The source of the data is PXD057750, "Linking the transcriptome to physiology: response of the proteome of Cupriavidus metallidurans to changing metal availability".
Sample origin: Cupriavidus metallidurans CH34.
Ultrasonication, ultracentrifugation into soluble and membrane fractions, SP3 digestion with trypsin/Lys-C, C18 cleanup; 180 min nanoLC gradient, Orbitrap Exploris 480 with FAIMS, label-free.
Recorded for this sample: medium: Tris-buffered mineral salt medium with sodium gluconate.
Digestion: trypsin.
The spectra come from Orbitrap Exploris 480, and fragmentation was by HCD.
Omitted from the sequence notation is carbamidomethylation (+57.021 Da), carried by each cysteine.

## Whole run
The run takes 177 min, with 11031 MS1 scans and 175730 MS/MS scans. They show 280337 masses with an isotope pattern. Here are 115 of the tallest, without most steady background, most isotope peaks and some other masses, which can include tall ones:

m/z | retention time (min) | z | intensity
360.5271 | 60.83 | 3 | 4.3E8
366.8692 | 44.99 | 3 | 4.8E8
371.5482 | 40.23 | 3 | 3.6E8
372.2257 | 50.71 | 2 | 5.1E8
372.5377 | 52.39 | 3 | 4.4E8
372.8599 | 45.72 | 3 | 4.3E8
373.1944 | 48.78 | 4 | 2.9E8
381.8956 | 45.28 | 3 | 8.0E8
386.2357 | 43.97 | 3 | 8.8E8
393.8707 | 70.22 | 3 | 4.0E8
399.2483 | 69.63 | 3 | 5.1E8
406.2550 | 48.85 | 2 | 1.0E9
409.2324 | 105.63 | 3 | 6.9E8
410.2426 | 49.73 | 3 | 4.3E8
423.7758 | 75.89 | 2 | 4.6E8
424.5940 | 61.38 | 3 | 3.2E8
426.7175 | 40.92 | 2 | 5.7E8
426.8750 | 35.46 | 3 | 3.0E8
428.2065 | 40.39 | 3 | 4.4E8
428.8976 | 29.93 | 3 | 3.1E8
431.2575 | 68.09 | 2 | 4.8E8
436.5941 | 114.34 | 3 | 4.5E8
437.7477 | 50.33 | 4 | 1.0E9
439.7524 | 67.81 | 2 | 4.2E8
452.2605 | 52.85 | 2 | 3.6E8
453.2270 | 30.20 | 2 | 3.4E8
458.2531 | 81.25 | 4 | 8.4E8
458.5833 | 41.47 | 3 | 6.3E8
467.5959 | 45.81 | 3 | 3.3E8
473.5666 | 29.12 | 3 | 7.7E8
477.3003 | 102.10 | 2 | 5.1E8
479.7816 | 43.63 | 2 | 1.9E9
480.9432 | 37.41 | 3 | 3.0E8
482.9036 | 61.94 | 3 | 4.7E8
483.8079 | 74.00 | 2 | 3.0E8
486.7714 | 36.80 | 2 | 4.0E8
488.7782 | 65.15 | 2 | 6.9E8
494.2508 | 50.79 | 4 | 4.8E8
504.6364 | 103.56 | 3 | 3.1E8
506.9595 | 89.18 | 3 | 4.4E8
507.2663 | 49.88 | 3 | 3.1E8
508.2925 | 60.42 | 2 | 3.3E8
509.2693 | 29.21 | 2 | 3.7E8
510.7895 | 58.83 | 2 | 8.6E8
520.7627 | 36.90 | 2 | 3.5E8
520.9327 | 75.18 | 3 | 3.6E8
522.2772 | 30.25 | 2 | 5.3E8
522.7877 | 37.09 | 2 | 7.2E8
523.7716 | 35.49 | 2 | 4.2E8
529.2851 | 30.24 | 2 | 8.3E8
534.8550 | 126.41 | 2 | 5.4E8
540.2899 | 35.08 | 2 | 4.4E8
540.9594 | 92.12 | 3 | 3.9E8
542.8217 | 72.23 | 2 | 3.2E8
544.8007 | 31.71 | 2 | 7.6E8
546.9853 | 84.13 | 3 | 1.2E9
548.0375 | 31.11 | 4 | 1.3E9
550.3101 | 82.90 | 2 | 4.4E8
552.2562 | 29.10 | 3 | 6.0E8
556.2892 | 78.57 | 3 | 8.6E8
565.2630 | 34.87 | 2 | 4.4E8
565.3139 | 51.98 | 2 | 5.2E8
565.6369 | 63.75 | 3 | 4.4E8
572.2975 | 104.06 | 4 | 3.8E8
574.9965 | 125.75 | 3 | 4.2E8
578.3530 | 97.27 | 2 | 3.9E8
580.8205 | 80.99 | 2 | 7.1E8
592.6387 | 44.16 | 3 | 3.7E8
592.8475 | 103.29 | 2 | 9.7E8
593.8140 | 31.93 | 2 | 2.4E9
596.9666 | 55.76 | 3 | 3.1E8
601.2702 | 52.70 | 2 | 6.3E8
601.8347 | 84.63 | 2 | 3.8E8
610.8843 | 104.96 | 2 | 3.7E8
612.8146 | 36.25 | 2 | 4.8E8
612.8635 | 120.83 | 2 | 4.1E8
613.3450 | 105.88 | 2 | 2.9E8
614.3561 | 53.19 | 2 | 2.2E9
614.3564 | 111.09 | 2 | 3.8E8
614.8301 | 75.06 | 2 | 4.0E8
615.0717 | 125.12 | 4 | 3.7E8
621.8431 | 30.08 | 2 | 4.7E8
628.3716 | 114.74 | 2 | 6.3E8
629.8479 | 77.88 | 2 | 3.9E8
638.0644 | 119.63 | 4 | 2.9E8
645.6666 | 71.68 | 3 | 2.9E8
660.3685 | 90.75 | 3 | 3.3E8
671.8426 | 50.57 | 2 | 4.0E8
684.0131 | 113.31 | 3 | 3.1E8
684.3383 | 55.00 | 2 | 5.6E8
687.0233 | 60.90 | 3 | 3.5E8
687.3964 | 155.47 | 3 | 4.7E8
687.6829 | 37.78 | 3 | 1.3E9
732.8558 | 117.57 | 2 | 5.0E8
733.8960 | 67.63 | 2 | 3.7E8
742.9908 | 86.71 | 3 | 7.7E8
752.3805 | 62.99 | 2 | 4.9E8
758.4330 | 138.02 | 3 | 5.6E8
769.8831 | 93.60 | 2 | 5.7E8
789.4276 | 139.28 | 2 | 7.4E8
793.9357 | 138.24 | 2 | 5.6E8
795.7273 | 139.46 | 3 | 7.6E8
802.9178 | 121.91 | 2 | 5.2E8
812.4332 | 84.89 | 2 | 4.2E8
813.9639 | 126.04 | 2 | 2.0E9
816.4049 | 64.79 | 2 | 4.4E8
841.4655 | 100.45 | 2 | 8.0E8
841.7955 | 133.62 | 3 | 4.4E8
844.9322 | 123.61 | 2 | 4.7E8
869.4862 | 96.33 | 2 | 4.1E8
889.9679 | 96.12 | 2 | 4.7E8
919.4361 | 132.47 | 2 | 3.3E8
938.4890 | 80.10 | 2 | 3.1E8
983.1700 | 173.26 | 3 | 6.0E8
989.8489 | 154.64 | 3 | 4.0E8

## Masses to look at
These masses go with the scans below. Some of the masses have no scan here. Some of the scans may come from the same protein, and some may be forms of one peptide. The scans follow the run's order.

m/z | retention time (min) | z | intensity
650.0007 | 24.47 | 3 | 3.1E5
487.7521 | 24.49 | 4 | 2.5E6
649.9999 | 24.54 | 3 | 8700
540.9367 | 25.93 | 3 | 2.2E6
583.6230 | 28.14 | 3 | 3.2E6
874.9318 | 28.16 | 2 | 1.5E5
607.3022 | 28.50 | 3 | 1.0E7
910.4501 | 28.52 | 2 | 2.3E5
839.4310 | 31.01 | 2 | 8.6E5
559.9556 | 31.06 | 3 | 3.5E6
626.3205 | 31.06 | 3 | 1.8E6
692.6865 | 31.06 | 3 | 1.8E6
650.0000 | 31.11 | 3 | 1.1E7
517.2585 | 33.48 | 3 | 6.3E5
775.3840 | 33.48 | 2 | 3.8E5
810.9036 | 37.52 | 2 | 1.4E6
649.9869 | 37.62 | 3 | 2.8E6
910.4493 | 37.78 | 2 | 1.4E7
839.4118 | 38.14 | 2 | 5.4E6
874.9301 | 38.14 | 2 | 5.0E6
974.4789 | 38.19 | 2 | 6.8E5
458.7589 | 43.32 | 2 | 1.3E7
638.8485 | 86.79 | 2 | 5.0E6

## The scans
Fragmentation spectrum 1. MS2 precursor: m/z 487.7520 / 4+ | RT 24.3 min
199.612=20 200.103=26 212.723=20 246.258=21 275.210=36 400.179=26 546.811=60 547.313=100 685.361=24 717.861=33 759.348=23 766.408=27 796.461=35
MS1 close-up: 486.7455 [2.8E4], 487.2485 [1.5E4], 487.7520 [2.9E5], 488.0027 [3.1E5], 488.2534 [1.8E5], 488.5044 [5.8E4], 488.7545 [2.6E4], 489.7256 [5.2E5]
Likeliest peptide: AAGAEPSGNTPAQHAAEIKK (confidence 85%)
Source protein: Extra-cytoplasmic Solute Receptor protein (bug, Q1LR19)
Peak annotations: b3 at 200.103 | y2 at 275.210 | b5 at 400.179 | y10^2 at 546.811 | y14-17^2 at 717.861 | y15-17^2 at 766.408 | y7 at 796.461

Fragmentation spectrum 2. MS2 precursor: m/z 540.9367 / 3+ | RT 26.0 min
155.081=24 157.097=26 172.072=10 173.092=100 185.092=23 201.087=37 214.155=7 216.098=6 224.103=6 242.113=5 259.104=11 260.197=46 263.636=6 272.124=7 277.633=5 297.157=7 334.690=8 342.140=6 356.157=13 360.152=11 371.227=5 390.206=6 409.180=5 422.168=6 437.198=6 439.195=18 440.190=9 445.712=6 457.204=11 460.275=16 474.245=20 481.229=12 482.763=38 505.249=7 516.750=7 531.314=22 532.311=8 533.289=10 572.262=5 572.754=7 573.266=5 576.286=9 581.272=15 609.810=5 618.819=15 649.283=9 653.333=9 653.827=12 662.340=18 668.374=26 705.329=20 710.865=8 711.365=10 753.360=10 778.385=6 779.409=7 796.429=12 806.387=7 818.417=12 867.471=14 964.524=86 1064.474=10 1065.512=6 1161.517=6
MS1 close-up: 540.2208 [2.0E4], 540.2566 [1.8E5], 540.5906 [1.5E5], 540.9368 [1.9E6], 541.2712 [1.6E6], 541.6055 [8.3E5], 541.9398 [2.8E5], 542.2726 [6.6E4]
Likeliest peptide: AEPSGNTPAQHAAEIK (confidence 99%)
Source protein: Extra-cytoplasmic Solute Receptor protein (bug, Q1LR19)
Peak annotations: int PS-28 at 157.097 | int GN at 172.072 | a2 at 173.092 | int PS at 185.092 | b2 at 201.087 | int NT at 216.098 | int PSG-18 at 224.103 | int PSG at 242.113 | int SGN at 259.104 | y2 at 260.197 | int AAE at 272.124 | int PAQ at 297.157 | y6^2 at 334.690 | int PSGN at 356.157 | int SGNT at 360.152 | y3-18 at 371.227 | y7-17^2 at 390.206 | int HAAE at 409.180 | int PSGNT at 457.204 | y4 at 460.275 | y9-17^2 at 474.245 | y9^2 at 482.763 | int PAQHA at 505.249 | y5 at 531.314 | y10^2 at 533.289 | b12-18^2 at 572.262 | b12-17^2 at 572.754 | int PAQHAA at 576.286 | b12^2 at 581.272 | y12-18^2 at 609.810 | y12^2 at 618.819 | y13-18^2 at 653.333 | y13-17^2 at 653.827 | y13^2 at 662.340 | y6 at 668.374 | y14^2 at 710.865 | y14^2 13C at 711.365 | y7-17 at 779.409 | y7 at 796.429 | y8 at 867.471 | y9 at 964.524 | b12 at 1161.517

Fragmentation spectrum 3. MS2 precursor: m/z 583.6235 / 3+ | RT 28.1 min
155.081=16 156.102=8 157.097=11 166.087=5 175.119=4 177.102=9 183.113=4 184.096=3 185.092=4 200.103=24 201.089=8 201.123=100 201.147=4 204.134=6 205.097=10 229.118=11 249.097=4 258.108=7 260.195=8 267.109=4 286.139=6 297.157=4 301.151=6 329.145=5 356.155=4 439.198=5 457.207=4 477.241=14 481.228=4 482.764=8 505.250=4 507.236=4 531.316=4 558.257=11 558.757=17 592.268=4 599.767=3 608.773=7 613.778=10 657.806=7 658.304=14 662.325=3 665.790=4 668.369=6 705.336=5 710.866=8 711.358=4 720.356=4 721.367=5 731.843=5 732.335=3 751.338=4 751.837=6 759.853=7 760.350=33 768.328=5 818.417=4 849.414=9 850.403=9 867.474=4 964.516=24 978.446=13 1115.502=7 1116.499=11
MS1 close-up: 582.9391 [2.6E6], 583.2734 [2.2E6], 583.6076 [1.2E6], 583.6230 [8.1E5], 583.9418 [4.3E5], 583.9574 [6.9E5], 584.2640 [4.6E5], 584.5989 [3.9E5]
Relative to scan 2, the neutral mass is about 128.06 Da heavier. Shared peaks include that scan's y2, y5, y6, y8, y9, y9^2, y13^2 and y14^2. Moved by the same mass: that scan's b2 to 329.145 (b4 here).
Likeliest peptide: AGAEPSGNTPAQHAAEIK (confidence 90%)
Source protein: Extra-cytoplasmic Solute Receptor protein (bug, Q1LR19)
Peak annotations: b3 at 200.103 | y2 at 260.195 | a4 at 301.151 | b4 at 329.145 | y9^2 at 482.764 | y5 at 531.316 | y13^2 at 662.325 | y6 at 668.369 | y14^2 at 710.866 | b9-17 at 768.328 | y8 at 867.474 | y9 at 964.516

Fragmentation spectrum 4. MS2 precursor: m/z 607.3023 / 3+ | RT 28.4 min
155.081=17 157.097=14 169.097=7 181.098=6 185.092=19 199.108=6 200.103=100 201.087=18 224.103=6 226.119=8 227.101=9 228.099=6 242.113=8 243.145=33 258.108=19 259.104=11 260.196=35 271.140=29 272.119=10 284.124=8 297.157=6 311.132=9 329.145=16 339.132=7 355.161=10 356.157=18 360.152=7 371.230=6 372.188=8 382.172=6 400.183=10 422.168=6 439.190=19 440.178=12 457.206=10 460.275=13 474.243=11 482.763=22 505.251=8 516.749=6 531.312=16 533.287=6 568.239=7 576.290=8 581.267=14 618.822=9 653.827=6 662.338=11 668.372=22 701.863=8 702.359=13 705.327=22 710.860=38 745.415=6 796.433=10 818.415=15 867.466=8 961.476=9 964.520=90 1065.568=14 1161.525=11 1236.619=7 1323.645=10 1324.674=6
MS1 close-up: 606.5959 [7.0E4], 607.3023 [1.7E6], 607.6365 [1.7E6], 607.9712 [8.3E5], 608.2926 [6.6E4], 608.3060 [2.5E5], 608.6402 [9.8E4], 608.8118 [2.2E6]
Compared with scan 3, this peptide measures about 71.04 Da heavier. The peaks in common include scan 3's y2, y5, y6, y8, y9, y9^2, y13^2 and y14^2. Shifted by that mass: that scan's b3 to 271.140 (b4 here), b4 to 400.183 (b5 here).
Likeliest peptide: AAGAEPSGNTPAQHAAEIK (confidence 99%)
Source protein: Extra-cytoplasmic Solute Receptor protein (bug, Q1LR19)
Peak annotations: int PS-28 at 157.097 | int PA at 169.097 | int TP-18 at 181.098 | int PS at 185.092 | int TP at 199.108 | b3 at 200.103 | int AE at 201.087 | int PSG-18 at 224.103 | int EP at 227.101 | int PSG at 242.113 | a4 at 243.145 | int GAE at 258.108 | int SGN at 259.104 | y2 at 260.196 | b4 at 271.140 | int PAQ at 297.157 | int AGAE at 329.145 | int GAEP at 355.161 | int PSGN at 356.157 | int SGNT at 360.152 | y3-18 at 371.230 | a5 at 372.188 | b5-18 at 382.172 | b5 at 400.183 | int PSGNT at 457.206 | y4 at 460.275 | y9^2 at 482.763 | int PAQHA at 505.251 | y5 at 531.312 | y10^2 at 533.287 | int PAQHAA at 576.290 | y12^2 at 618.822 | y13-17^2 at 653.827 | y13^2 at 662.338 | y6 at 668.372 | y14-18^2 at 701.863 | y14-18^2 13C at 702.359 | y14^2 at 710.860 | y7 at 796.433 | y8 at 867.466 | y9 at 964.520 | y10 at 1065.568

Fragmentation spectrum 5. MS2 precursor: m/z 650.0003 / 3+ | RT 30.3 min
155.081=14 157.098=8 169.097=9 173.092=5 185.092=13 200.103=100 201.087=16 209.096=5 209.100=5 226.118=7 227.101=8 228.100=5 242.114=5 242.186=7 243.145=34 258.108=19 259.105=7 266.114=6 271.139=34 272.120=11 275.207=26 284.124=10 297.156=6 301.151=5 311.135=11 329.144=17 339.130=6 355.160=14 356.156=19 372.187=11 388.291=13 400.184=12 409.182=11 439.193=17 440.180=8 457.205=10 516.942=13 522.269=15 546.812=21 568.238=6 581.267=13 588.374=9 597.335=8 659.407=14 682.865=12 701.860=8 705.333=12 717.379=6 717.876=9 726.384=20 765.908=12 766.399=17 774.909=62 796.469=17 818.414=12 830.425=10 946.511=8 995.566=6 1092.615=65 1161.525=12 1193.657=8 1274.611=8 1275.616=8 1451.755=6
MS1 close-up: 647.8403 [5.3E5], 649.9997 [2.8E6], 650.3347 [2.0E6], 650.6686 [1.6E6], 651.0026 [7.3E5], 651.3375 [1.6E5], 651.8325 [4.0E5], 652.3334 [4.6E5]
The same neutral mass as scan 1, at another charge, but 6 min later. The peaks in common include scan 1's b3, b5, y2, y7 and y10^2.
Likeliest peptide: AAGAEPSGNTPAQHAAEIKK (confidence 99%)
Source protein: Extra-cytoplasmic Solute Receptor protein (bug, Q1LR19)
Peak annotations: int PS-28 at 157.098 | int PA at 169.097 | int AE-28 at 173.092 | int PS at 185.092 | b3 at 200.103 | int AE at 201.087 | int EP at 227.101 | int PSG at 242.114 | int IK at 242.186 | a4 at 243.145 | int GAE at 258.108 | int SGN at 259.105 | b4 at 271.139 | y2 at 275.207 | int PAQ at 297.156 | int AGAE at 329.144 | int GAEP at 355.160 | int PSGN at 356.156 | a5 at 372.187 | y3 at 388.291 | b5 at 400.184 | int HAAE at 409.182 | int PSGNT at 457.205 | y10^2 at 546.812 | y5 at 588.374 | y11^2 at 597.335 | y6 at 659.407 | y13^2 at 682.865 | y14-18^2 at 717.379 | y14-17^2 at 717.876 | y14^2 at 726.384 | y15-18^2 at 765.908 | y15-17^2 at 766.399 | y15^2 at 774.909 | y7 at 796.469 | y16-18^2 at 830.425 | y9 at 995.566 | y10 at 1092.615 | y11 at 1193.657 | y14 at 1451.755

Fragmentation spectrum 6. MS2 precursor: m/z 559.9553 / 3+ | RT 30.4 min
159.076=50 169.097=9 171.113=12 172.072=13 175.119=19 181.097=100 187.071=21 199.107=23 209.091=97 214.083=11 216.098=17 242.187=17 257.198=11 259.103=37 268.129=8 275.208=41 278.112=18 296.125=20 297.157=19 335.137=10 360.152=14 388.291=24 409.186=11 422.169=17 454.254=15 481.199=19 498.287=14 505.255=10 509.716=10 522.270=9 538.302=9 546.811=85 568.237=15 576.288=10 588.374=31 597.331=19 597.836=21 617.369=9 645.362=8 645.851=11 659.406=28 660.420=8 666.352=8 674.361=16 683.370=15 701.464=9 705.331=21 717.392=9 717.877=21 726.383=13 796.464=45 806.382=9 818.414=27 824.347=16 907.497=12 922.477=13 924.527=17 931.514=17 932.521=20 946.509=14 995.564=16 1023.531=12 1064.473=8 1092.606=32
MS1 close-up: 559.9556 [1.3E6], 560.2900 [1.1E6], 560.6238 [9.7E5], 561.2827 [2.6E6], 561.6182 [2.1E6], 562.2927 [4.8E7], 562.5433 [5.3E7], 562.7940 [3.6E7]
Against scan 1, the neutral mass is about 270.13 Da lighter. Recurring here: scan 1's y2, y7 and y10^2.
Likeliest peptide: EPSGNTPAQHAAEIKK (confidence 99%)
Source protein: Extra-cytoplasmic Solute Receptor protein (bug, Q1LR19)
Peak annotations: int PA at 169.097 | int GN at 172.072 | a2 at 199.107 | b2-18 at 209.091 | int NT at 216.098 | int IK at 242.187 | y2-18 at 257.198 | int SGN at 259.103 | y2 at 275.208 | b3-18 at 296.125 | int PAQ at 297.157 | int SGNT at 360.152 | y3 at 388.291 | y8-17^2 at 454.254 | y9^2 at 498.287 | int PAQHA at 505.255 | y10-17^2 at 538.302 | y10^2 at 546.811 | b6-18 at 568.237 | int PAQHAA at 576.288 | y5 at 588.374 | y11^2 at 597.331 | y11^2 13C at 597.836 | y12-17^2 at 645.851 | y6 at 659.406 | y13-17^2 at 674.361 | y14-17^2 at 717.877 | y14^2 at 726.383 | y7 at 796.464 | y8-17 at 907.497 | y8 at 924.527 | y9 at 995.564 | y10 at 1092.606

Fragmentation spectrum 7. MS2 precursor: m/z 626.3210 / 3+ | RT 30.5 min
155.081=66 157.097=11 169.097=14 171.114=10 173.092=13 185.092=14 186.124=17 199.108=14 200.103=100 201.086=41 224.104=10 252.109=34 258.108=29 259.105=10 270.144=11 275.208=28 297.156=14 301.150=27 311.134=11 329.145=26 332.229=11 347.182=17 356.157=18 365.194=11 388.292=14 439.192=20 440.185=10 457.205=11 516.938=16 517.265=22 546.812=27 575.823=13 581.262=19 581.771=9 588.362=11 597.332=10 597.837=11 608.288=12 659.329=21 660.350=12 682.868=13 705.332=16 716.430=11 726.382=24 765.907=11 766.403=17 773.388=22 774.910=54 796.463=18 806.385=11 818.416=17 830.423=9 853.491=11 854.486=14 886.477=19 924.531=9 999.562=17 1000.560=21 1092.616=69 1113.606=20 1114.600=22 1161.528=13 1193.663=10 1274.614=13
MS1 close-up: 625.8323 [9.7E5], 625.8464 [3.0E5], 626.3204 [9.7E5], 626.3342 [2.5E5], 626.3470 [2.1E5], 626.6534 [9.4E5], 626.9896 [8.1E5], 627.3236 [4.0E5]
Compared with scan 1, the neutral mass is about 71.04 Da lighter. Shared peaks include scan 1's y2, y7 and y10^2. Moved by the same mass: that scan's b5 to 329.145 (b4 here).
Likeliest peptide: AGAEPSGNTPAQHAAEIKK (confidence 99%)
Source protein: Extra-cytoplasmic Solute Receptor protein (bug, Q1LR19)
Peak annotations: b3 at 200.103 | int GAE at 258.108 | int SGN at 259.105 | int TPA at 270.144 | y2 at 275.208 | int PAQ at 297.156 | a4 at 301.150 | b4-18 at 311.134 | b4 at 329.145 | int PSGN at 356.157 | y3 at 388.292 | int PSGNT at 457.205 | y10^2 at 546.812 | y11^2 at 597.332 | y11^2 13C at 597.837 | y13^2 at 682.868 | y14^2 at 726.382 | y15-18^2 at 765.907 | y15-17^2 at 766.403 | y15^2 at 774.910 | y7 at 796.463 | y16-18^2 at 830.423 | y8 at 924.531 | y10 at 1092.616 | y11 at 1193.663

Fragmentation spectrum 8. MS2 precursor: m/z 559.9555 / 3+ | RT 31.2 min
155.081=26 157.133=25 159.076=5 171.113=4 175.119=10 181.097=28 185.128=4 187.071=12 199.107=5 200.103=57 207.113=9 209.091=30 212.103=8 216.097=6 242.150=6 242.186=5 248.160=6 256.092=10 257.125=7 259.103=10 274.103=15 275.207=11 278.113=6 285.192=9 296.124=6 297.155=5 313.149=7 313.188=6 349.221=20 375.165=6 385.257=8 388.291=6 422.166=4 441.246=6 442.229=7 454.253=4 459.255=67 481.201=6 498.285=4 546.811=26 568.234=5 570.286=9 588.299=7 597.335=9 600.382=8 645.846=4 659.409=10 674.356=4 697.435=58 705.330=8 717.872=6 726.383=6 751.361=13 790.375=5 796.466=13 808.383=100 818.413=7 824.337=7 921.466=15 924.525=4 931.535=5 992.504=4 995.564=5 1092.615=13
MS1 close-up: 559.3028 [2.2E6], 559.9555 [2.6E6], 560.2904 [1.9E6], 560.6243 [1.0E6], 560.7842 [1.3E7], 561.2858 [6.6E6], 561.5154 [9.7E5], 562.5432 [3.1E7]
The same precursor as scan 6. The peaks in common include scan 6's y7, y8, y9, y9^2, y10, y10^2, y11^2 and y14^2.
Likeliest peptide: EPSGNTPAQHAAEIKK (confidence 99%)
Source protein: Extra-cytoplasmic Solute Receptor protein (bug, Q1LR19)
Peak annotations: a2 at 199.107 | b2-18 at 209.091 | int SGN at 259.103 | y2 at 275.207 | b3-18 at 296.124 | int PAQ at 297.155 | int NTP at 313.149 | y3 at 388.291 | y8-17^2 at 454.253 | y9^2 at 498.285 | y10^2 at 546.811 | b6-18 at 568.234 | y11^2 at 597.335 | y12-17^2 at 645.846 | y6 at 659.409 | y13-17^2 at 674.356 | y14-17^2 at 717.872 | y14^2 at 726.383 | y7 at 796.466 | y8 at 924.525 | y9 at 995.564 | y10 at 1092.615

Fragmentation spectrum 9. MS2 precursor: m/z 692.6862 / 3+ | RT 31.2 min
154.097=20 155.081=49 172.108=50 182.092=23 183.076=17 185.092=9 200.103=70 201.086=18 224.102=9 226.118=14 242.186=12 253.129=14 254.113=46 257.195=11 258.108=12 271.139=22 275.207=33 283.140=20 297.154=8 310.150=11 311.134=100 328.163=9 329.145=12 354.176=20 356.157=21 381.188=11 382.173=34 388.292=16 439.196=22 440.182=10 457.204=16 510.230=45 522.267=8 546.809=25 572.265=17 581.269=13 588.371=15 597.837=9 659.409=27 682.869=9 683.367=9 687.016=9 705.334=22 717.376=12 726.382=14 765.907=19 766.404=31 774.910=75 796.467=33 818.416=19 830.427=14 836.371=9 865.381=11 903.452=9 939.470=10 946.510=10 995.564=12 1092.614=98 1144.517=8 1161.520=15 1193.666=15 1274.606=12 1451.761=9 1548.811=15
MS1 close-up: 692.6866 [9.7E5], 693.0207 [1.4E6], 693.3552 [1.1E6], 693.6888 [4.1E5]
Against scan 5, this peptide measures about 128.06 Da heavier. Shared peaks include scan 5's y9, y10, y10^2, y11, y13^2, y14, y14^2 and y15^2. Shifted by that mass: scan 5's b3 to 328.163 (b4 here).
Likeliest peptide: QAAGAEPSGNTPAQHAAEIKK (confidence 99%)
Source protein: Extra-cytoplasmic Solute Receptor protein (bug, Q1LR19)
Peak annotations: a2 at 172.108 | b2-18 at 182.092 | b2-17 at 183.076 | int PS at 185.092 | b2 at 200.103 | int AE at 201.086 | int IK at 242.186 | b3-18 at 253.129 | b3-17 at 254.113 | y2-18 at 257.195 | int GAE at 258.108 | b3 at 271.139 | y2 at 275.207 | int PAQ at 297.154 | b4-18 at 310.150 | b4-17 at 311.134 | b4 at 328.163 | int AGAE at 329.145 | int PSGN at 356.157 | b5-18 at 381.188 | b5-17 at 382.173 | y3 at 388.292 | int PSGNT at 457.204 | b6-18 at 510.230 | y10^2 at 546.809 | y5 at 588.371 | y6 at 659.409 | y13^2 at 682.869 | y13^2 13C at 683.367 | prec-17^3 at 687.016 | y14-18^2 at 717.376 | y14^2 at 726.382 | y15-18^2 at 765.907 | y15-18^2 13C at 766.404 | y15^2 at 774.910 | y7 at 796.467 | y16-18^2 at 830.427 | b18-17^2 at 836.371 | b10-18 at 865.381 | y18^2 at 903.452 | y9 at 995.564 | y10 at 1092.614 | y11 at 1193.666 | y14 at 1451.761 | y15 at 1548.811

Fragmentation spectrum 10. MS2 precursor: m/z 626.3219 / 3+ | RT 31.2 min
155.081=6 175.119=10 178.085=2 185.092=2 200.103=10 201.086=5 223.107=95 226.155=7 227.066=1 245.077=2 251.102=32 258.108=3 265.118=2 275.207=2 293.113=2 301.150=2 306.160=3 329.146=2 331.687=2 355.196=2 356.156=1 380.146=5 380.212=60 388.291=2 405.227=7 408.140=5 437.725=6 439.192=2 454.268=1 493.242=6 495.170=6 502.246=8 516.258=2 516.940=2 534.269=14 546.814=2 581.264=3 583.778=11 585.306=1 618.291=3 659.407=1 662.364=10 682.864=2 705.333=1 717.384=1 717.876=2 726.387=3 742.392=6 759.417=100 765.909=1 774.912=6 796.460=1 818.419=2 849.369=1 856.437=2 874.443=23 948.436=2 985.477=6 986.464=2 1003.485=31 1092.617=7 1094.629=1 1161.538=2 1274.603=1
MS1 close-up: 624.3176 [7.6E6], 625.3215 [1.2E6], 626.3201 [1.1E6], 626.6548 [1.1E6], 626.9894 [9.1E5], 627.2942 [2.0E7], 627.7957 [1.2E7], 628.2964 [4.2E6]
Same precursor as scan 7. Shared peaks include scan 7's y2, y3, y7, y10, y10^2, y13^2, y14^2 and y15^2.
Likeliest peptide: AGAEPSGNTPAQHAAEIKK (confidence 90%)
Source protein: Extra-cytoplasmic Solute Receptor protein (bug, Q1LR19)
Peak annotations: b3 at 200.103 | y2 at 275.207 | a4 at 301.150 | b4 at 329.146 | y3 at 388.291 | y10^2 at 546.814 | y6 at 659.407 | y13^2 at 682.864 | y14-18^2 at 717.384 | y14-17^2 at 717.876 | y14^2 at 726.387 | y15-18^2 at 765.909 | y15^2 at 774.912 | y7 at 796.460 | y10 at 1092.617

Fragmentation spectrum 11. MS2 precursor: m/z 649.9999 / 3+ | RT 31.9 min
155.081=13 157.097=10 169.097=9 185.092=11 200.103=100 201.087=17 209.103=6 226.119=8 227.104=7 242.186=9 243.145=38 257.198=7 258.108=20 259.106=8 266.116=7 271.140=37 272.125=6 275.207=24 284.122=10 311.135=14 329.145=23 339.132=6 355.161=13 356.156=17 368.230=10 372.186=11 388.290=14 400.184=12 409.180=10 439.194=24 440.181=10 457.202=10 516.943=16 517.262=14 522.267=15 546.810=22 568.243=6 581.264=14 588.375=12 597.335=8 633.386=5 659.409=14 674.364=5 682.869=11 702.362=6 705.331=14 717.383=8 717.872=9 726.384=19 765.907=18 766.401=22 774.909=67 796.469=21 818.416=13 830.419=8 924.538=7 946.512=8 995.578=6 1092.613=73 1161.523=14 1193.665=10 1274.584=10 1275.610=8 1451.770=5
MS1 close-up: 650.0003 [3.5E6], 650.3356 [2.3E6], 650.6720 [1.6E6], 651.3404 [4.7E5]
The same neutral mass as scan 1, in a different charge state, but 8 min later. Shared peaks include scan 1's b3, b5, y2, y7 and y10^2.
Likeliest peptide: AAGAEPSGNTPAQHAAEIKK (confidence 99%)
Source protein: Extra-cytoplasmic Solute Receptor protein (bug, Q1LR19)
Peak annotations: int PS-28 at 157.097 | int PA at 169.097 | int PS at 185.092 | b3 at 200.103 | int AE at 201.087 | int HA at 209.103 | int EP at 227.104 | int IK at 242.186 | a4 at 243.145 | y2-18 at 257.198 | int GAE at 258.108 | int SGN at 259.106 | b4 at 271.140 | int AAE at 272.125 | y2 at 275.207 | int AGAE at 329.145 | int GAEP at 355.161 | int PSGN at 356.156 | a5 at 372.186 | y3 at 388.290 | b5 at 400.184 | int HAAE at 409.180 | int PSGNT at 457.202 | y10^2 at 546.810 | y5 at 588.375 | y11^2 at 597.335 | y6 at 659.409 | y13-17^2 at 674.364 | y13^2 at 682.869 | y14-18^2 at 717.383 | y14-17^2 at 717.872 | y14^2 at 726.384 | y15-18^2 at 765.907 | y15-17^2 at 766.401 | y15^2 at 774.909 | y7 at 796.469 | y16-18^2 at 830.419 | y8 at 924.538 | y9 at 995.578 | y10 at 1092.613 | y11 at 1193.665 | y14 at 1451.770

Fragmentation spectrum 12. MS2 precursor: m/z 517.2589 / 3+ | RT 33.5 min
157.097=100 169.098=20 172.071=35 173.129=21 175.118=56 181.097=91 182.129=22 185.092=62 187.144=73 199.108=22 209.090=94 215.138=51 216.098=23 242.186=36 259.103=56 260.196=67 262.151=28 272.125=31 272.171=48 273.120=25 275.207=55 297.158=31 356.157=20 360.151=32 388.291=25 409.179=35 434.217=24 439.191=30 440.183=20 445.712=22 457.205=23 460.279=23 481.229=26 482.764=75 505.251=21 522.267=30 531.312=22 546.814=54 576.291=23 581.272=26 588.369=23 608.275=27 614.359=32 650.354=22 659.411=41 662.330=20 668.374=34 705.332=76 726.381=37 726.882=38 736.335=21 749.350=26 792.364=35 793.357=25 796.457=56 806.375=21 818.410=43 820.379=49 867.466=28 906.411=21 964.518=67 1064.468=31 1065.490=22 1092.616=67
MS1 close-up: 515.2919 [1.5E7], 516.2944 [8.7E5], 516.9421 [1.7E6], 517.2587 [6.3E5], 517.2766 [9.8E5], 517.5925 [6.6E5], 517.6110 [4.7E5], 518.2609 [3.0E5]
Relative to scan 2, this peptide measures about 71.03 Da lighter. Recurring here: that scan's y2, y4, y5, y6, y8, y9, y9^2 and y13^2.
Likeliest peptide: EPSGNTPAQHAAEIK (confidence 99%)
Source protein: Extra-cytoplasmic Solute Receptor protein (bug, Q1LR19)
Peak annotations: a2 at 199.108 | b2-18 at 209.090 | y2-18 at 242.186 | int SGN at 259.103 | y2 at 260.196 | int AAE at 272.125 | int GNT at 273.120 | int PAQ at 297.158 | int PSGN at 356.157 | int SGNT at 360.151 | int HAAE at 409.179 | int PAQH at 434.217 | int PSGNT at 457.205 | y4 at 460.279 | y9^2 at 482.764 | int PAQHA at 505.251 | y5 at 531.312 | int PAQHAA at 576.291 | b12^2 at 581.272 | y13^2 at 662.330 | y6 at 668.374 | y8 at 867.466 | y9 at 964.518

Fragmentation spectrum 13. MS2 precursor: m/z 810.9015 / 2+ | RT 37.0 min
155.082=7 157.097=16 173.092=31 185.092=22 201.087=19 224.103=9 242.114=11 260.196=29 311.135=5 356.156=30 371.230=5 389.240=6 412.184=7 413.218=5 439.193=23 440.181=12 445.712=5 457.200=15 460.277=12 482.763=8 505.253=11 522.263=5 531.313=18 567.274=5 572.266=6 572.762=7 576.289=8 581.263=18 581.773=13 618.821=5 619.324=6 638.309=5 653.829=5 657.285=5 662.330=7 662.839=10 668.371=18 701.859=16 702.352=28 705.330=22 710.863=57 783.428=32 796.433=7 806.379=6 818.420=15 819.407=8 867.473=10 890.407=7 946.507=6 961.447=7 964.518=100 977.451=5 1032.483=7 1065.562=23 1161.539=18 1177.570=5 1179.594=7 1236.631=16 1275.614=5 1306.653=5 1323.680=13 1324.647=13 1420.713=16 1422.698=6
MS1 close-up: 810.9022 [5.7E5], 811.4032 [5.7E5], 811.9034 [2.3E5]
The same neutral mass as scan 2, in a different charge state, but 11 min later. Recurring here: scan 2's y6, y7, y8, y9, y9^2, y12^2, y13^2 and y14^2.
Likeliest peptide: AEPSGNTPAQHAAEIK (confidence 99%)
Source protein: Extra-cytoplasmic Solute Receptor protein (bug, Q1LR19)
Peak annotations: int PS-28 at 157.097 | a2 at 173.092 | int PS at 185.092 | b2 at 201.087 | int PSG-18 at 224.103 | int PSG at 242.114 | y2 at 260.196 | int PSGN at 356.156 | y3-18 at 371.230 | y3 at 389.240 | y4 at 460.277 | y9^2 at 482.763 | int PAQHA at 505.253 | y5 at 531.313 | b12-18^2 at 572.266 | b12-17^2 at 572.762 | int PAQHAA at 576.289 | b12^2 at 581.263 | y12^2 at 618.821 | y12^2 13C at 619.324 | y13-17^2 at 653.829 | b7 at 657.285 | y13^2 at 662.330 | y6 at 668.371 | y14-18^2 at 701.859 | y14-17^2 at 702.352 | y14^2 at 710.863 | y7 at 796.433 | y8 at 867.473 | y9-18 at 946.507 | y9 at 964.518 | y10 at 1065.562 | b12 at 1161.539 | y11 at 1179.594 | y12 at 1236.631 | y13-17 at 1306.653 | y13 at 1323.680 | y14 at 1420.713

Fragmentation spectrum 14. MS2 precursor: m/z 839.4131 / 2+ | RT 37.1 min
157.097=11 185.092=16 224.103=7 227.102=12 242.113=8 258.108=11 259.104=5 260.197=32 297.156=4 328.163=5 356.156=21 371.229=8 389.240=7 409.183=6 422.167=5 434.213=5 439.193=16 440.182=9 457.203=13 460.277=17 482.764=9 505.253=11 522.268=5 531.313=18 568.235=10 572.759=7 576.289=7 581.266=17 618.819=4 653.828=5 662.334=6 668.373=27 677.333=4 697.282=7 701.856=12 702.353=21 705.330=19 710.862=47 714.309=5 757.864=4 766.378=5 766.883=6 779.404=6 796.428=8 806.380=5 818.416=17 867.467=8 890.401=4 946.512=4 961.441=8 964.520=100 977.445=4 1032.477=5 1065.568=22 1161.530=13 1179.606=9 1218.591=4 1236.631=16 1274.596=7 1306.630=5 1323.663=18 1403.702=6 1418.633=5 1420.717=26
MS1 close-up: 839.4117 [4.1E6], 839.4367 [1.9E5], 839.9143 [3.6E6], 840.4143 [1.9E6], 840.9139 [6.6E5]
Compared with scan 13, the neutral mass is about 57.02 Da heavier. The peaks in common include scan 13's y10, y11, y12, y12^2, y13, y13^2, y14 and y14^2. Shifted by that mass: that scan's b2 to 258.108 (b3 here), b7 to 714.309 (b8 here).
Likeliest peptide: GAEPSGNTPAQHAAEIK (confidence 99%)
Source protein: Extra-cytoplasmic Solute Receptor protein (bug, Q1LR19)
Peak annotations: int PS-28 at 157.097 | int PS at 185.092 | int PSG-18 at 224.103 | int EP at 227.102 | int PSG at 242.113 | b3 at 258.108 | int SGN at 259.104 | y2 at 260.197 | int PAQ at 297.156 | int PSGN at 356.156 | y3-18 at 371.229 | y3 at 389.240 | int HAAE at 409.183 | int PAQH at 434.213 | int PSGNT at 457.203 | y4 at 460.277 | y9^2 at 482.764 | int PAQHA at 505.253 | y5 at 531.313 | int PAQHAA at 576.289 | y12^2 at 618.819 | y13-17^2 at 653.828 | y13^2 at 662.334 | y6 at 668.373 | b8-17 at 697.282 | y14-18^2 at 701.856 | y14-17^2 at 702.353 | y14^2 at 710.862 | b8 at 714.309 | y15-18^2 at 766.378 | y15-18^2 13C at 766.883 | y7-17 at 779.404 | y7 at 796.428 | y8 at 867.467 | y9-18 at 946.512 | y9 at 964.520 | y10 at 1065.568 | y11 at 1179.606 | y12 at 1236.631 | y13-17 at 1306.630 | y13 at 1323.663 | y14-17 at 1403.702 | b15 at 1418.633 | y14 at 1420.717

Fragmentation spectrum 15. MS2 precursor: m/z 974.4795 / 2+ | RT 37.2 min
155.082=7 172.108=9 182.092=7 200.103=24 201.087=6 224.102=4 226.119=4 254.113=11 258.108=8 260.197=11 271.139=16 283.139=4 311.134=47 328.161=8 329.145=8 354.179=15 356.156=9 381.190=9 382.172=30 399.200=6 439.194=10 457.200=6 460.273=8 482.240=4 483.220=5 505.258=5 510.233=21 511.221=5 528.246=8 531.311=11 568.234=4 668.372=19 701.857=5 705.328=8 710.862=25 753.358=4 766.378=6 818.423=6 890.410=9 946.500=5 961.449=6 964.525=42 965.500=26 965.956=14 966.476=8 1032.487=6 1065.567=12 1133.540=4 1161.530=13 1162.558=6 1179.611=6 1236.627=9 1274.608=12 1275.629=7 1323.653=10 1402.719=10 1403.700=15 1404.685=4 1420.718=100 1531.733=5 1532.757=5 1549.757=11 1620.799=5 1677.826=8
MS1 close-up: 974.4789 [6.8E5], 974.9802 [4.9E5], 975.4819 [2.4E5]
Compared with scan 4, this peptide measures about 128.06 Da heavier. Shared peaks include that scan's y2, y4, y5, y6, y9, y10 and y14^2. Moved by the same mass: scan 4's b3 to 328.161 (b4 here), b4 to 399.200 (b5 here), b5 to 528.246 (b6 here).
Likeliest peptide: QAAGAEPSGNTPAQHAAEIK (confidence 99%)
Source protein: Extra-cytoplasmic Solute Receptor protein (bug, Q1LR19)
Peak annotations: a2 at 172.108 | b2-18 at 182.092 | b2 at 200.103 | int AE at 201.087 | b3-17 at 254.113 | int GAE at 258.108 | y2 at 260.197 | b3 at 271.139 | b4-17 at 311.134 | b4 at 328.161 | int AGAE at 329.145 | int PSGN at 356.156 | b5-18 at 381.190 | b5-17 at 382.172 | b5 at 399.200 | y4 at 460.273 | b6-18 at 510.233 | b6-17 at 511.221 | b6 at 528.246 | y5 at 531.311 | y6 at 668.372 | y14-18^2 at 701.857 | y14^2 at 710.862 | y15-18^2 at 766.378 | y9-18 at 946.500 | y9 at 964.525 | prec-17^2 at 965.956 | y10 at 1065.567 | y11 at 1179.611 | y12 at 1236.627 | y13 at 1323.653 | y14-18 at 1402.719 | y14-17 at 1403.700 | y14 at 1420.718 | y15-18 at 1531.733 | y15 at 1549.757 | y16 at 1620.799 | y17 at 1677.826

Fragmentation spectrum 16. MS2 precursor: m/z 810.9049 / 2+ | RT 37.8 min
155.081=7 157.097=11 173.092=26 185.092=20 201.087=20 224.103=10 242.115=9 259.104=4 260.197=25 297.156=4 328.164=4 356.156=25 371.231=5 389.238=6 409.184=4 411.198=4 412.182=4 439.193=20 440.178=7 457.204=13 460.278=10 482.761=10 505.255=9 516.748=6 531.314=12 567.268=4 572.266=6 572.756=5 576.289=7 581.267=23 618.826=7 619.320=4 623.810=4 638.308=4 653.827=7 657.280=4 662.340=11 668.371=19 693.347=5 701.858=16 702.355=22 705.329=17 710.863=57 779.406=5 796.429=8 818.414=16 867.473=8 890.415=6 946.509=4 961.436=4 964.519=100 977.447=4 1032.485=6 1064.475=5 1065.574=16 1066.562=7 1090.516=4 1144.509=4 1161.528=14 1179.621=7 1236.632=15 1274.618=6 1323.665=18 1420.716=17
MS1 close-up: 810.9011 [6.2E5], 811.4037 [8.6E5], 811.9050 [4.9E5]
Same precursor as scan 13. Recurring here: scan 13's y9^2, y10, y12, y12^2, y13, y13^2, y14 and y14^2.
Likeliest peptide: AEPSGNTPAQHAAEIK (confidence 99%)
Source protein: Extra-cytoplasmic Solute Receptor protein (bug, Q1LR19)
Peak annotations: int PS-28 at 157.097 | a2 at 173.092 | int PS at 185.092 | b2 at 201.087 | int PSG-18 at 224.103 | int PSG at 242.115 | int SGN at 259.104 | y2 at 260.197 | int PAQ at 297.156 | int PSGN at 356.156 | y3-18 at 371.231 | y3 at 389.238 | int HAAE at 409.184 | int PSGNT at 457.204 | y4 at 460.278 | y9^2 at 482.761 | int PAQHA at 505.255 | y5 at 531.314 | b12-18^2 at 572.266 | b12-17^2 at 572.756 | int PAQHAA at 576.289 | b12^2 at 581.267 | y12^2 at 618.826 | y13-17^2 at 653.827 | b7 at 657.280 | y13^2 at 662.340 | y6 at 668.371 | y14-18^2 at 701.858 | y14-17^2 at 702.355 | y14^2 at 710.863 | y7-17 at 779.406 | y7 at 796.429 | y8 at 867.473 | y9-18 at 946.509 | y9 at 964.519 | y10 at 1065.574 | b12-17 at 1144.509 | b12 at 1161.528 | y11 at 1179.621 | y12 at 1236.632 | y13 at 1323.665 | y14 at 1420.716

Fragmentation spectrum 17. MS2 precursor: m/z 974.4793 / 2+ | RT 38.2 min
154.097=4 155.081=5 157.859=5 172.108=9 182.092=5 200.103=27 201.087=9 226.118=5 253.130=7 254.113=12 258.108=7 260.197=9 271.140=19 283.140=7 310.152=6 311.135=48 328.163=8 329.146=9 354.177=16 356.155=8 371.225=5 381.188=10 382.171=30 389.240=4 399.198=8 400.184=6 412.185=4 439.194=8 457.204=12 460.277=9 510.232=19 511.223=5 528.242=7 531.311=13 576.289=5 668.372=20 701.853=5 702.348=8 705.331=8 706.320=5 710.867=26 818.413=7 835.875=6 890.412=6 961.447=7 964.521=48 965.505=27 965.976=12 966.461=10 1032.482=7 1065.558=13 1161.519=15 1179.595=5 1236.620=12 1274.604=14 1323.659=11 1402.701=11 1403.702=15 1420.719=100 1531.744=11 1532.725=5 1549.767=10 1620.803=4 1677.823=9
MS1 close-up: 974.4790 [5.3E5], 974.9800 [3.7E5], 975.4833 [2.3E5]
Same precursor as scan 15. Recurring here: scan 15's y10, y12, y13, y14, y14^2, y15, y16 and y17.
Likeliest peptide: QAAGAEPSGNTPAQHAAEIK (confidence 99%)
Source protein: Extra-cytoplasmic Solute Receptor protein (bug, Q1LR19)
Peak annotations: a2 at 172.108 | b2-18 at 182.092 | b2 at 200.103 | int AE at 201.087 | b3-18 at 253.130 | b3-17 at 254.113 | int GAE at 258.108 | y2 at 260.197 | b3 at 271.140 | b4-18 at 310.152 | b4-17 at 311.135 | b4 at 328.163 | int AGAE at 329.146 | int PSGN at 356.155 | y3-18 at 371.225 | b5-18 at 381.188 | b5-17 at 382.171 | y3 at 389.240 | b5 at 399.198 | int PSGNT at 457.204 | y4 at 460.277 | b6-18 at 510.232 | b6 at 528.242 | y5 at 531.311 | int PAQHAA at 576.289 | y6 at 668.372 | y14-18^2 at 701.853 | y14-17^2 at 702.348 | y14^2 at 710.867 | b18-18^2 at 835.875 | y9 at 964.521 | prec-17^2 at 965.976 | y10 at 1065.558 | y12 at 1236.620 | y13 at 1323.659 | y14-18 at 1402.701 | y14-17 at 1403.702 | y14 at 1420.719 | y15-18 at 1531.744 | y15-17 at 1532.725 | y15 at 1549.767 | y16 at 1620.803 | y17 at 1677.823

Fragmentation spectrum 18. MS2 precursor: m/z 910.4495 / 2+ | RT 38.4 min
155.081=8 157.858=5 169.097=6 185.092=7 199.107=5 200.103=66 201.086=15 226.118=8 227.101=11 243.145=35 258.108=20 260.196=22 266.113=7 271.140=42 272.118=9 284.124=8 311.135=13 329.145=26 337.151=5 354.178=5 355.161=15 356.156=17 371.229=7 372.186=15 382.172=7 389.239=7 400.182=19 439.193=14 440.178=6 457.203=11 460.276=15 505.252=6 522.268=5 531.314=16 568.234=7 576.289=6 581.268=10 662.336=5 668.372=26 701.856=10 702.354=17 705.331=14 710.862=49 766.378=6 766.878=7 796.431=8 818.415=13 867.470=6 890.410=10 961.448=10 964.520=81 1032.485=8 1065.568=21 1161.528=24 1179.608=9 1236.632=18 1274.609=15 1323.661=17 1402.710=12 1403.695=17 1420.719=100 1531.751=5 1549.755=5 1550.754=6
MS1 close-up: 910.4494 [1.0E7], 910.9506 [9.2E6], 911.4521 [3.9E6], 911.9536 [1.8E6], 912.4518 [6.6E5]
The same neutral mass as scan 4, at another charge, but 10 min later. The peaks in common include that scan's y5, y6, y7, y8, y9, y10, y13^2 and y14^2.
Likeliest peptide: AAGAEPSGNTPAQHAAEIK (confidence 99%)
Source protein: Extra-cytoplasmic Solute Receptor protein (bug, Q1LR19)
Peak annotations: int PA at 169.097 | int PS at 185.092 | int TP at 199.107 | b3 at 200.103 | int AE at 201.086 | int EP at 227.101 | a4 at 243.145 | int GAE at 258.108 | y2 at 260.196 | b4 at 271.140 | int AGAE at 329.145 | int GAEP at 355.161 | int PSGN at 356.156 | y3-18 at 371.229 | a5 at 372.186 | b5-18 at 382.172 | y3 at 389.239 | b5 at 400.182 | int PSGNT at 457.203 | y4 at 460.276 | int PAQHA at 505.252 | y5 at 531.314 | int PAQHAA at 576.289 | y13^2 at 662.336 | y6 at 668.372 | y14-18^2 at 701.856 | y14-17^2 at 702.354 | y14^2 at 710.862 | y15-18^2 at 766.378 | y15-18^2 13C at 766.878 | y7 at 796.431 | y8 at 867.470 | y9 at 964.520 | y10 at 1065.568 | y11 at 1179.608 | y12 at 1236.632 | y13 at 1323.661 | y14-18 at 1402.710 | y14-17 at 1403.695 | y14 at 1420.719 | y15-18 at 1531.751 | y15 at 1549.755 | y15 13C at 1550.754

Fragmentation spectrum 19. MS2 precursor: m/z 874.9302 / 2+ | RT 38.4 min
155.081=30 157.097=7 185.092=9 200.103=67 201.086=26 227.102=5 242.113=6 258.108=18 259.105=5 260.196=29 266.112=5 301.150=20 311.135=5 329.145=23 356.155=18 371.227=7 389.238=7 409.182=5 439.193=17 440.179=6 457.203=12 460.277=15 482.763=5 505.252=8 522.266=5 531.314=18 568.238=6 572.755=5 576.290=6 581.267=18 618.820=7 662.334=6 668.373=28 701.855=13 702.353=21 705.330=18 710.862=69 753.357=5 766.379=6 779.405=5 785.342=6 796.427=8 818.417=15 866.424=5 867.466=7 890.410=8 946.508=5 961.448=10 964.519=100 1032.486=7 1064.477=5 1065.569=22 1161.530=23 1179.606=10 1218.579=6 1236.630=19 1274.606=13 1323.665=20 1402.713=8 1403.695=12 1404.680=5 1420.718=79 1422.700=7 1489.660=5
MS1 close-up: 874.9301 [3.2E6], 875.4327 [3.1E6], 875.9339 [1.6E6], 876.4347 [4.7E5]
The same neutral mass as scan 3, in a different charge state, but 10 min later. The peaks in common include scan 3's y2, y5, y6, y8, y9, y9^2, y13^2 and y14^2.
Likeliest peptide: AGAEPSGNTPAQHAAEIK (confidence 99%)
Source protein: Extra-cytoplasmic Solute Receptor protein (bug, Q1LR19)
Peak annotations: int PS-28 at 157.097 | int PS at 185.092 | b3 at 200.103 | int AE at 201.086 | int EP at 227.102 | int PSG at 242.113 | int GAE at 258.108 | int SGN at 259.105 | y2 at 260.196 | a4 at 301.150 | b4-18 at 311.135 | b4 at 329.145 | int PSGN at 356.155 | y3-18 at 371.227 | y3 at 389.238 | int HAAE at 409.182 | int PSGNT at 457.203 | y4 at 460.277 | y9^2 at 482.763 | int PAQHA at 505.252 | y5 at 531.314 | int PAQHAA at 576.290 | y12^2 at 618.820 | y13^2 at 662.334 | y6 at 668.373 | y14-18^2 at 701.855 | y14-17^2 at 702.353 | y14^2 at 710.862 | y15-18^2 at 766.379 | y7-17 at 779.405 | b9 at 785.342 | y7 at 796.427 | prec-17^2 at 866.424 | y8 at 867.466 | y9-18 at 946.508 | y9 at 964.519 | y10 at 1065.569 | y11 at 1179.606 | y12 at 1236.630 | y13 at 1323.665 | y14-18 at 1402.713 | y14-17 at 1403.695 | y14 at 1420.718 | b16 at 1489.660

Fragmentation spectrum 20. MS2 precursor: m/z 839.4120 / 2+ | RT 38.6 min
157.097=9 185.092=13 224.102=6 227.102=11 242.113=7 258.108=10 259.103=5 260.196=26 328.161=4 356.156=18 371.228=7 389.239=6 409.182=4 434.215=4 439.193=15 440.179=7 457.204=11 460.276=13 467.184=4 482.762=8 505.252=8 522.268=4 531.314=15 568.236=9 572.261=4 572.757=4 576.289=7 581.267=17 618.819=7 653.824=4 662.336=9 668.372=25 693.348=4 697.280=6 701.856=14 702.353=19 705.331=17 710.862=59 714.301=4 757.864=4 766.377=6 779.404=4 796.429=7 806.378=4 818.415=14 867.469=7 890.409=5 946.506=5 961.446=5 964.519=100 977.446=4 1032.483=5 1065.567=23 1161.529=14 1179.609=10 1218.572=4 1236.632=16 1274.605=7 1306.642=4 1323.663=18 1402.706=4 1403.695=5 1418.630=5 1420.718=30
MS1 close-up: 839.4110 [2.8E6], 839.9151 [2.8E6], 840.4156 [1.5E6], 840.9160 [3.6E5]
Same precursor as scan 14, but 2 min later. Shared peaks include that scan's y10, y11, y12, y12^2, y13, y13^2, y14 and y14^2.
Likeliest peptide: GAEPSGNTPAQHAAEIK (confidence 99%)
Source protein: Extra-cytoplasmic Solute Receptor protein (bug, Q1LR19)
Peak annotations: int PS-28 at 157.097 | int PS at 185.092 | int PSG-18 at 224.102 | int EP at 227.102 | int PSG at 242.113 | b3 at 258.108 | int SGN at 259.103 | y2 at 260.196 | int PSGN at 356.156 | y3-18 at 371.228 | y3 at 389.239 | int HAAE at 409.182 | int PAQH at 434.215 | int PSGNT at 457.204 | y4 at 460.276 | y9^2 at 482.762 | int PAQHA at 505.252 | y5 at 531.314 | int PAQHAA at 576.289 | y12^2 at 618.819 | y13-17^2 at 653.824 | y13^2 at 662.336 | y6 at 668.372 | b8-17 at 697.280 | y14-18^2 at 701.856 | y14-17^2 at 702.353 | y14^2 at 710.862 | b8 at 714.301 | y15-18^2 at 766.377 | y7-17 at 779.404 | y7 at 796.429 | y8 at 867.469 | y9-18 at 946.506 | y9 at 964.519 | y10 at 1065.567 | y11 at 1179.609 | y12 at 1236.632 | y13-17 at 1306.642 | y13 at 1323.663 | y14-18 at 1402.706 | y14-17 at 1403.695 | b15 at 1418.630 | y14 at 1420.718

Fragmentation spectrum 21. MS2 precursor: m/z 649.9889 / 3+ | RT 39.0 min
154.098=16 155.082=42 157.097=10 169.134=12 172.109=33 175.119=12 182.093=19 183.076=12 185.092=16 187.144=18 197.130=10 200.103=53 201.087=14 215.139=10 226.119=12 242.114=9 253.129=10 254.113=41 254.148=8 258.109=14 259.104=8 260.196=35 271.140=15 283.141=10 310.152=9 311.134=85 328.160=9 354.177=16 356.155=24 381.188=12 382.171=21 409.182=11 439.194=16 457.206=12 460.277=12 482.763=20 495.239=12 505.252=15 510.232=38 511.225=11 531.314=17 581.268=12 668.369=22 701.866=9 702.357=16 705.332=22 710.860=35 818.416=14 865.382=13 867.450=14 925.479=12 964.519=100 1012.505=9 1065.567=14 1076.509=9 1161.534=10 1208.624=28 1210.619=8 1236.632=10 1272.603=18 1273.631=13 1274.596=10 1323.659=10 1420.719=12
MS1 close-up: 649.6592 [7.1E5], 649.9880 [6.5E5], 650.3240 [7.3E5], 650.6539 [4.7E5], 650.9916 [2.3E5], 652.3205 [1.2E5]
Same neutral mass as scan 15, at another charge, but 2 min later. The peaks in common include that scan's y5, y6, y9, y10, y12, y13, y14 and y14^2.
Likeliest peptide: QAAGAEPSGNTPAQHAAEIK (confidence 99%)
Source protein: Extra-cytoplasmic Solute Receptor protein (bug, Q1LR19)
Peak annotations: int PS-28 at 157.097 | a2 at 172.109 | b2-18 at 182.093 | b2-17 at 183.076 | int PS at 185.092 | b2 at 200.103 | int AE at 201.087 | int PSG at 242.114 | b3-18 at 253.129 | b3-17 at 254.113 | int GAE at 258.109 | int SGN at 259.104 | y2 at 260.196 | b3 at 271.140 | b4-18 at 310.152 | b4-17 at 311.134 | b4 at 328.160 | int PSGN at 356.155 | b5-18 at 381.188 | b5-17 at 382.171 | int HAAE at 409.182 | int PSGNT at 457.206 | y4 at 460.277 | y9^2 at 482.763 | int PAQHA at 505.252 | b6-18 at 510.232 | y5 at 531.314 | y6 at 668.369 | y14-18^2 at 701.866 | y14-17^2 at 702.357 | y14^2 at 710.860 | b10-18 at 865.382 | y9 at 964.519 | y10 at 1065.567 | y12 at 1236.632 | y13 at 1323.659 | y14 at 1420.719

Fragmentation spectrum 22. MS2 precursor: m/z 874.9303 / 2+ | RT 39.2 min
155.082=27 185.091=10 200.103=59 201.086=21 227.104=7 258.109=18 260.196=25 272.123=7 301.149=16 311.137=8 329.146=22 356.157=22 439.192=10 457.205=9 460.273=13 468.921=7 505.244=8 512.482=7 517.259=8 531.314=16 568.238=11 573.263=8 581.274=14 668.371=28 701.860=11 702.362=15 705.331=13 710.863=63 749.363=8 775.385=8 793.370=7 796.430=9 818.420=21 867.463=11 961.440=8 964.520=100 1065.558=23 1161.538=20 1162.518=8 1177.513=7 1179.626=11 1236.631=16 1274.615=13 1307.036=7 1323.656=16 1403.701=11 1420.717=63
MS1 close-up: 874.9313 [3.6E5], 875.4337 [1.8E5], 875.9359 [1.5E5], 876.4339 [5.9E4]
The same precursor as scan 19. Shared peaks include that scan's y8, y9, y10, y11, y12, y13, y14 and y14^2.
Likeliest peptide: AGAEPSGNTPAQHAAEIK (confidence 99%)
Source protein: Extra-cytoplasmic Solute Receptor protein (bug, Q1LR19)
Peak annotations: int PS at 185.091 | b3 at 200.103 | int AE at 201.086 | int EP at 227.104 | int GAE at 258.109 | y2 at 260.196 | int AAE at 272.123 | a4 at 301.149 | b4-18 at 311.137 | b4 at 329.146 | int PSGN at 356.157 | int PSGNT at 457.205 | y4 at 460.273 | y5 at 531.314 | y6 at 668.371 | y14-18^2 at 701.860 | y14-18^2 13C at 702.362 | y14^2 at 710.863 | y15^2 at 775.385 | b17-17^2 at 793.370 | y7 at 796.430 | y8 at 867.463 | y9 at 964.520 | y10 at 1065.558 | y11 at 1179.626 | y12 at 1236.631 | y13 at 1323.656 | y14-17 at 1403.701 | y14 at 1420.717

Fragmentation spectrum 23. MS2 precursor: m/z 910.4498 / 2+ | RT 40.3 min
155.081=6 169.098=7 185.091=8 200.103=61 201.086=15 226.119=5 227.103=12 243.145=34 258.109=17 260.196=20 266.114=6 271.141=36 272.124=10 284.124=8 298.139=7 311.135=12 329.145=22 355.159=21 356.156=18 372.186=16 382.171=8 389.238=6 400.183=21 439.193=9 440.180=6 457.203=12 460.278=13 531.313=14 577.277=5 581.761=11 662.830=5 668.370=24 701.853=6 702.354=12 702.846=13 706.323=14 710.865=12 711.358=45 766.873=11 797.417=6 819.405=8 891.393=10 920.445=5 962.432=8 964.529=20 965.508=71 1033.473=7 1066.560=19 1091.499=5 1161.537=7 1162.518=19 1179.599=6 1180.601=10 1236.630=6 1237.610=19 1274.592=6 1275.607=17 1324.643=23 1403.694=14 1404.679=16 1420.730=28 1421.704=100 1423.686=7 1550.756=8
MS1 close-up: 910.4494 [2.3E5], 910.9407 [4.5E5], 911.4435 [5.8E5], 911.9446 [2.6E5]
The same neutral mass as scan 4, at another charge, but 12 min later. Recurring here: scan 4's b4, b5, y2, y4, y5, y6, y9 and y14^2.
Likeliest peptide: AAGAEPSGNTPAQHAAEIK (confidence 99%)
Source protein: Extra-cytoplasmic Solute Receptor protein (bug, Q1LR19)
Peak annotations: b3 at 200.103 | a4 at 243.145 | int GAE at 258.109 | y2 at 260.196 | b4 at 271.141 | int AAE at 272.124 | int AEP at 298.139 | int AGAE at 329.145 | int GAEP at 355.159 | int PSGN at 356.156 | a5 at 372.186 | b5-18 at 382.171 | y3 at 389.238 | b5 at 400.183 | int PSGNT at 457.203 | y4 at 460.278 | y5 at 531.313 | y6 at 668.370 | y14-18^2 at 701.853 | y14-17^2 at 702.354 | y14^2 at 710.865 | y15-17^2 at 766.873 | y9 at 964.529 | y11 at 1179.599 | y12 at 1236.630 | y14-17 at 1403.694 | y14 at 1420.730

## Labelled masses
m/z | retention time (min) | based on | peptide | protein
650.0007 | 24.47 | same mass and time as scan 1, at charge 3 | AAGAEPSGNTPAQHAAEIKK | bug
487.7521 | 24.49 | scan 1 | AAGAEPSGNTPAQHAAEIKK | bug
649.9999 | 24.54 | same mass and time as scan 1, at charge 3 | AAGAEPSGNTPAQHAAEIKK | bug
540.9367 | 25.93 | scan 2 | AEPSGNTPAQHAAEIK | bug
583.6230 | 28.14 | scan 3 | AGAEPSGNTPAQHAAEIK | bug
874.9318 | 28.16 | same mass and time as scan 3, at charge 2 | AGAEPSGNTPAQHAAEIK | bug
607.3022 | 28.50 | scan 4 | AAGAEPSGNTPAQHAAEIK | bug
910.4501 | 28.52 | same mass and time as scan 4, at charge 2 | AAGAEPSGNTPAQHAAEIK | bug
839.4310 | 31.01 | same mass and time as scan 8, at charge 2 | EPSGNTPAQHAAEIKK | bug
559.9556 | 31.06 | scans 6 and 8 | EPSGNTPAQHAAEIKK | bug
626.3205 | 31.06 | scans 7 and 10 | AGAEPSGNTPAQHAAEIKK | bug
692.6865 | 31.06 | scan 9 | QAAGAEPSGNTPAQHAAEIKK | bug
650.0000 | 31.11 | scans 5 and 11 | AAGAEPSGNTPAQHAAEIKK | bug
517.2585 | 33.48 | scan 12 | EPSGNTPAQHAAEIK | bug
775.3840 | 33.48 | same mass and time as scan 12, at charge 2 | EPSGNTPAQHAAEIK | bug
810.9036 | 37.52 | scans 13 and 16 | AEPSGNTPAQHAAEIK | bug
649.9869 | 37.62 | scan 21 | QAAGAEPSGNTPAQHAAEIK | bug
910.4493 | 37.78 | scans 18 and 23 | AAGAEPSGNTPAQHAAEIK | bug
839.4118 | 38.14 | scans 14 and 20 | GAEPSGNTPAQHAAEIK | bug
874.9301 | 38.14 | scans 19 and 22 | AGAEPSGNTPAQHAAEIK | bug
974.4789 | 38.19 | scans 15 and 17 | QAAGAEPSGNTPAQHAAEIK | bug
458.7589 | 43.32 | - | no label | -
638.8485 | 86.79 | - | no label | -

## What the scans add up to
- Scans 1, 2, 3, 4, 5, 6, 7, 8, 9, 10, 11, 12, 13, 14, 15, 16, 17, 18, 19, 20, 21, 22 and 23: 10 peptides of Extra-cytoplasmic Solute Receptor protein (bug, Q1LR19). These scans cover residues 288-308 of its 326 residues.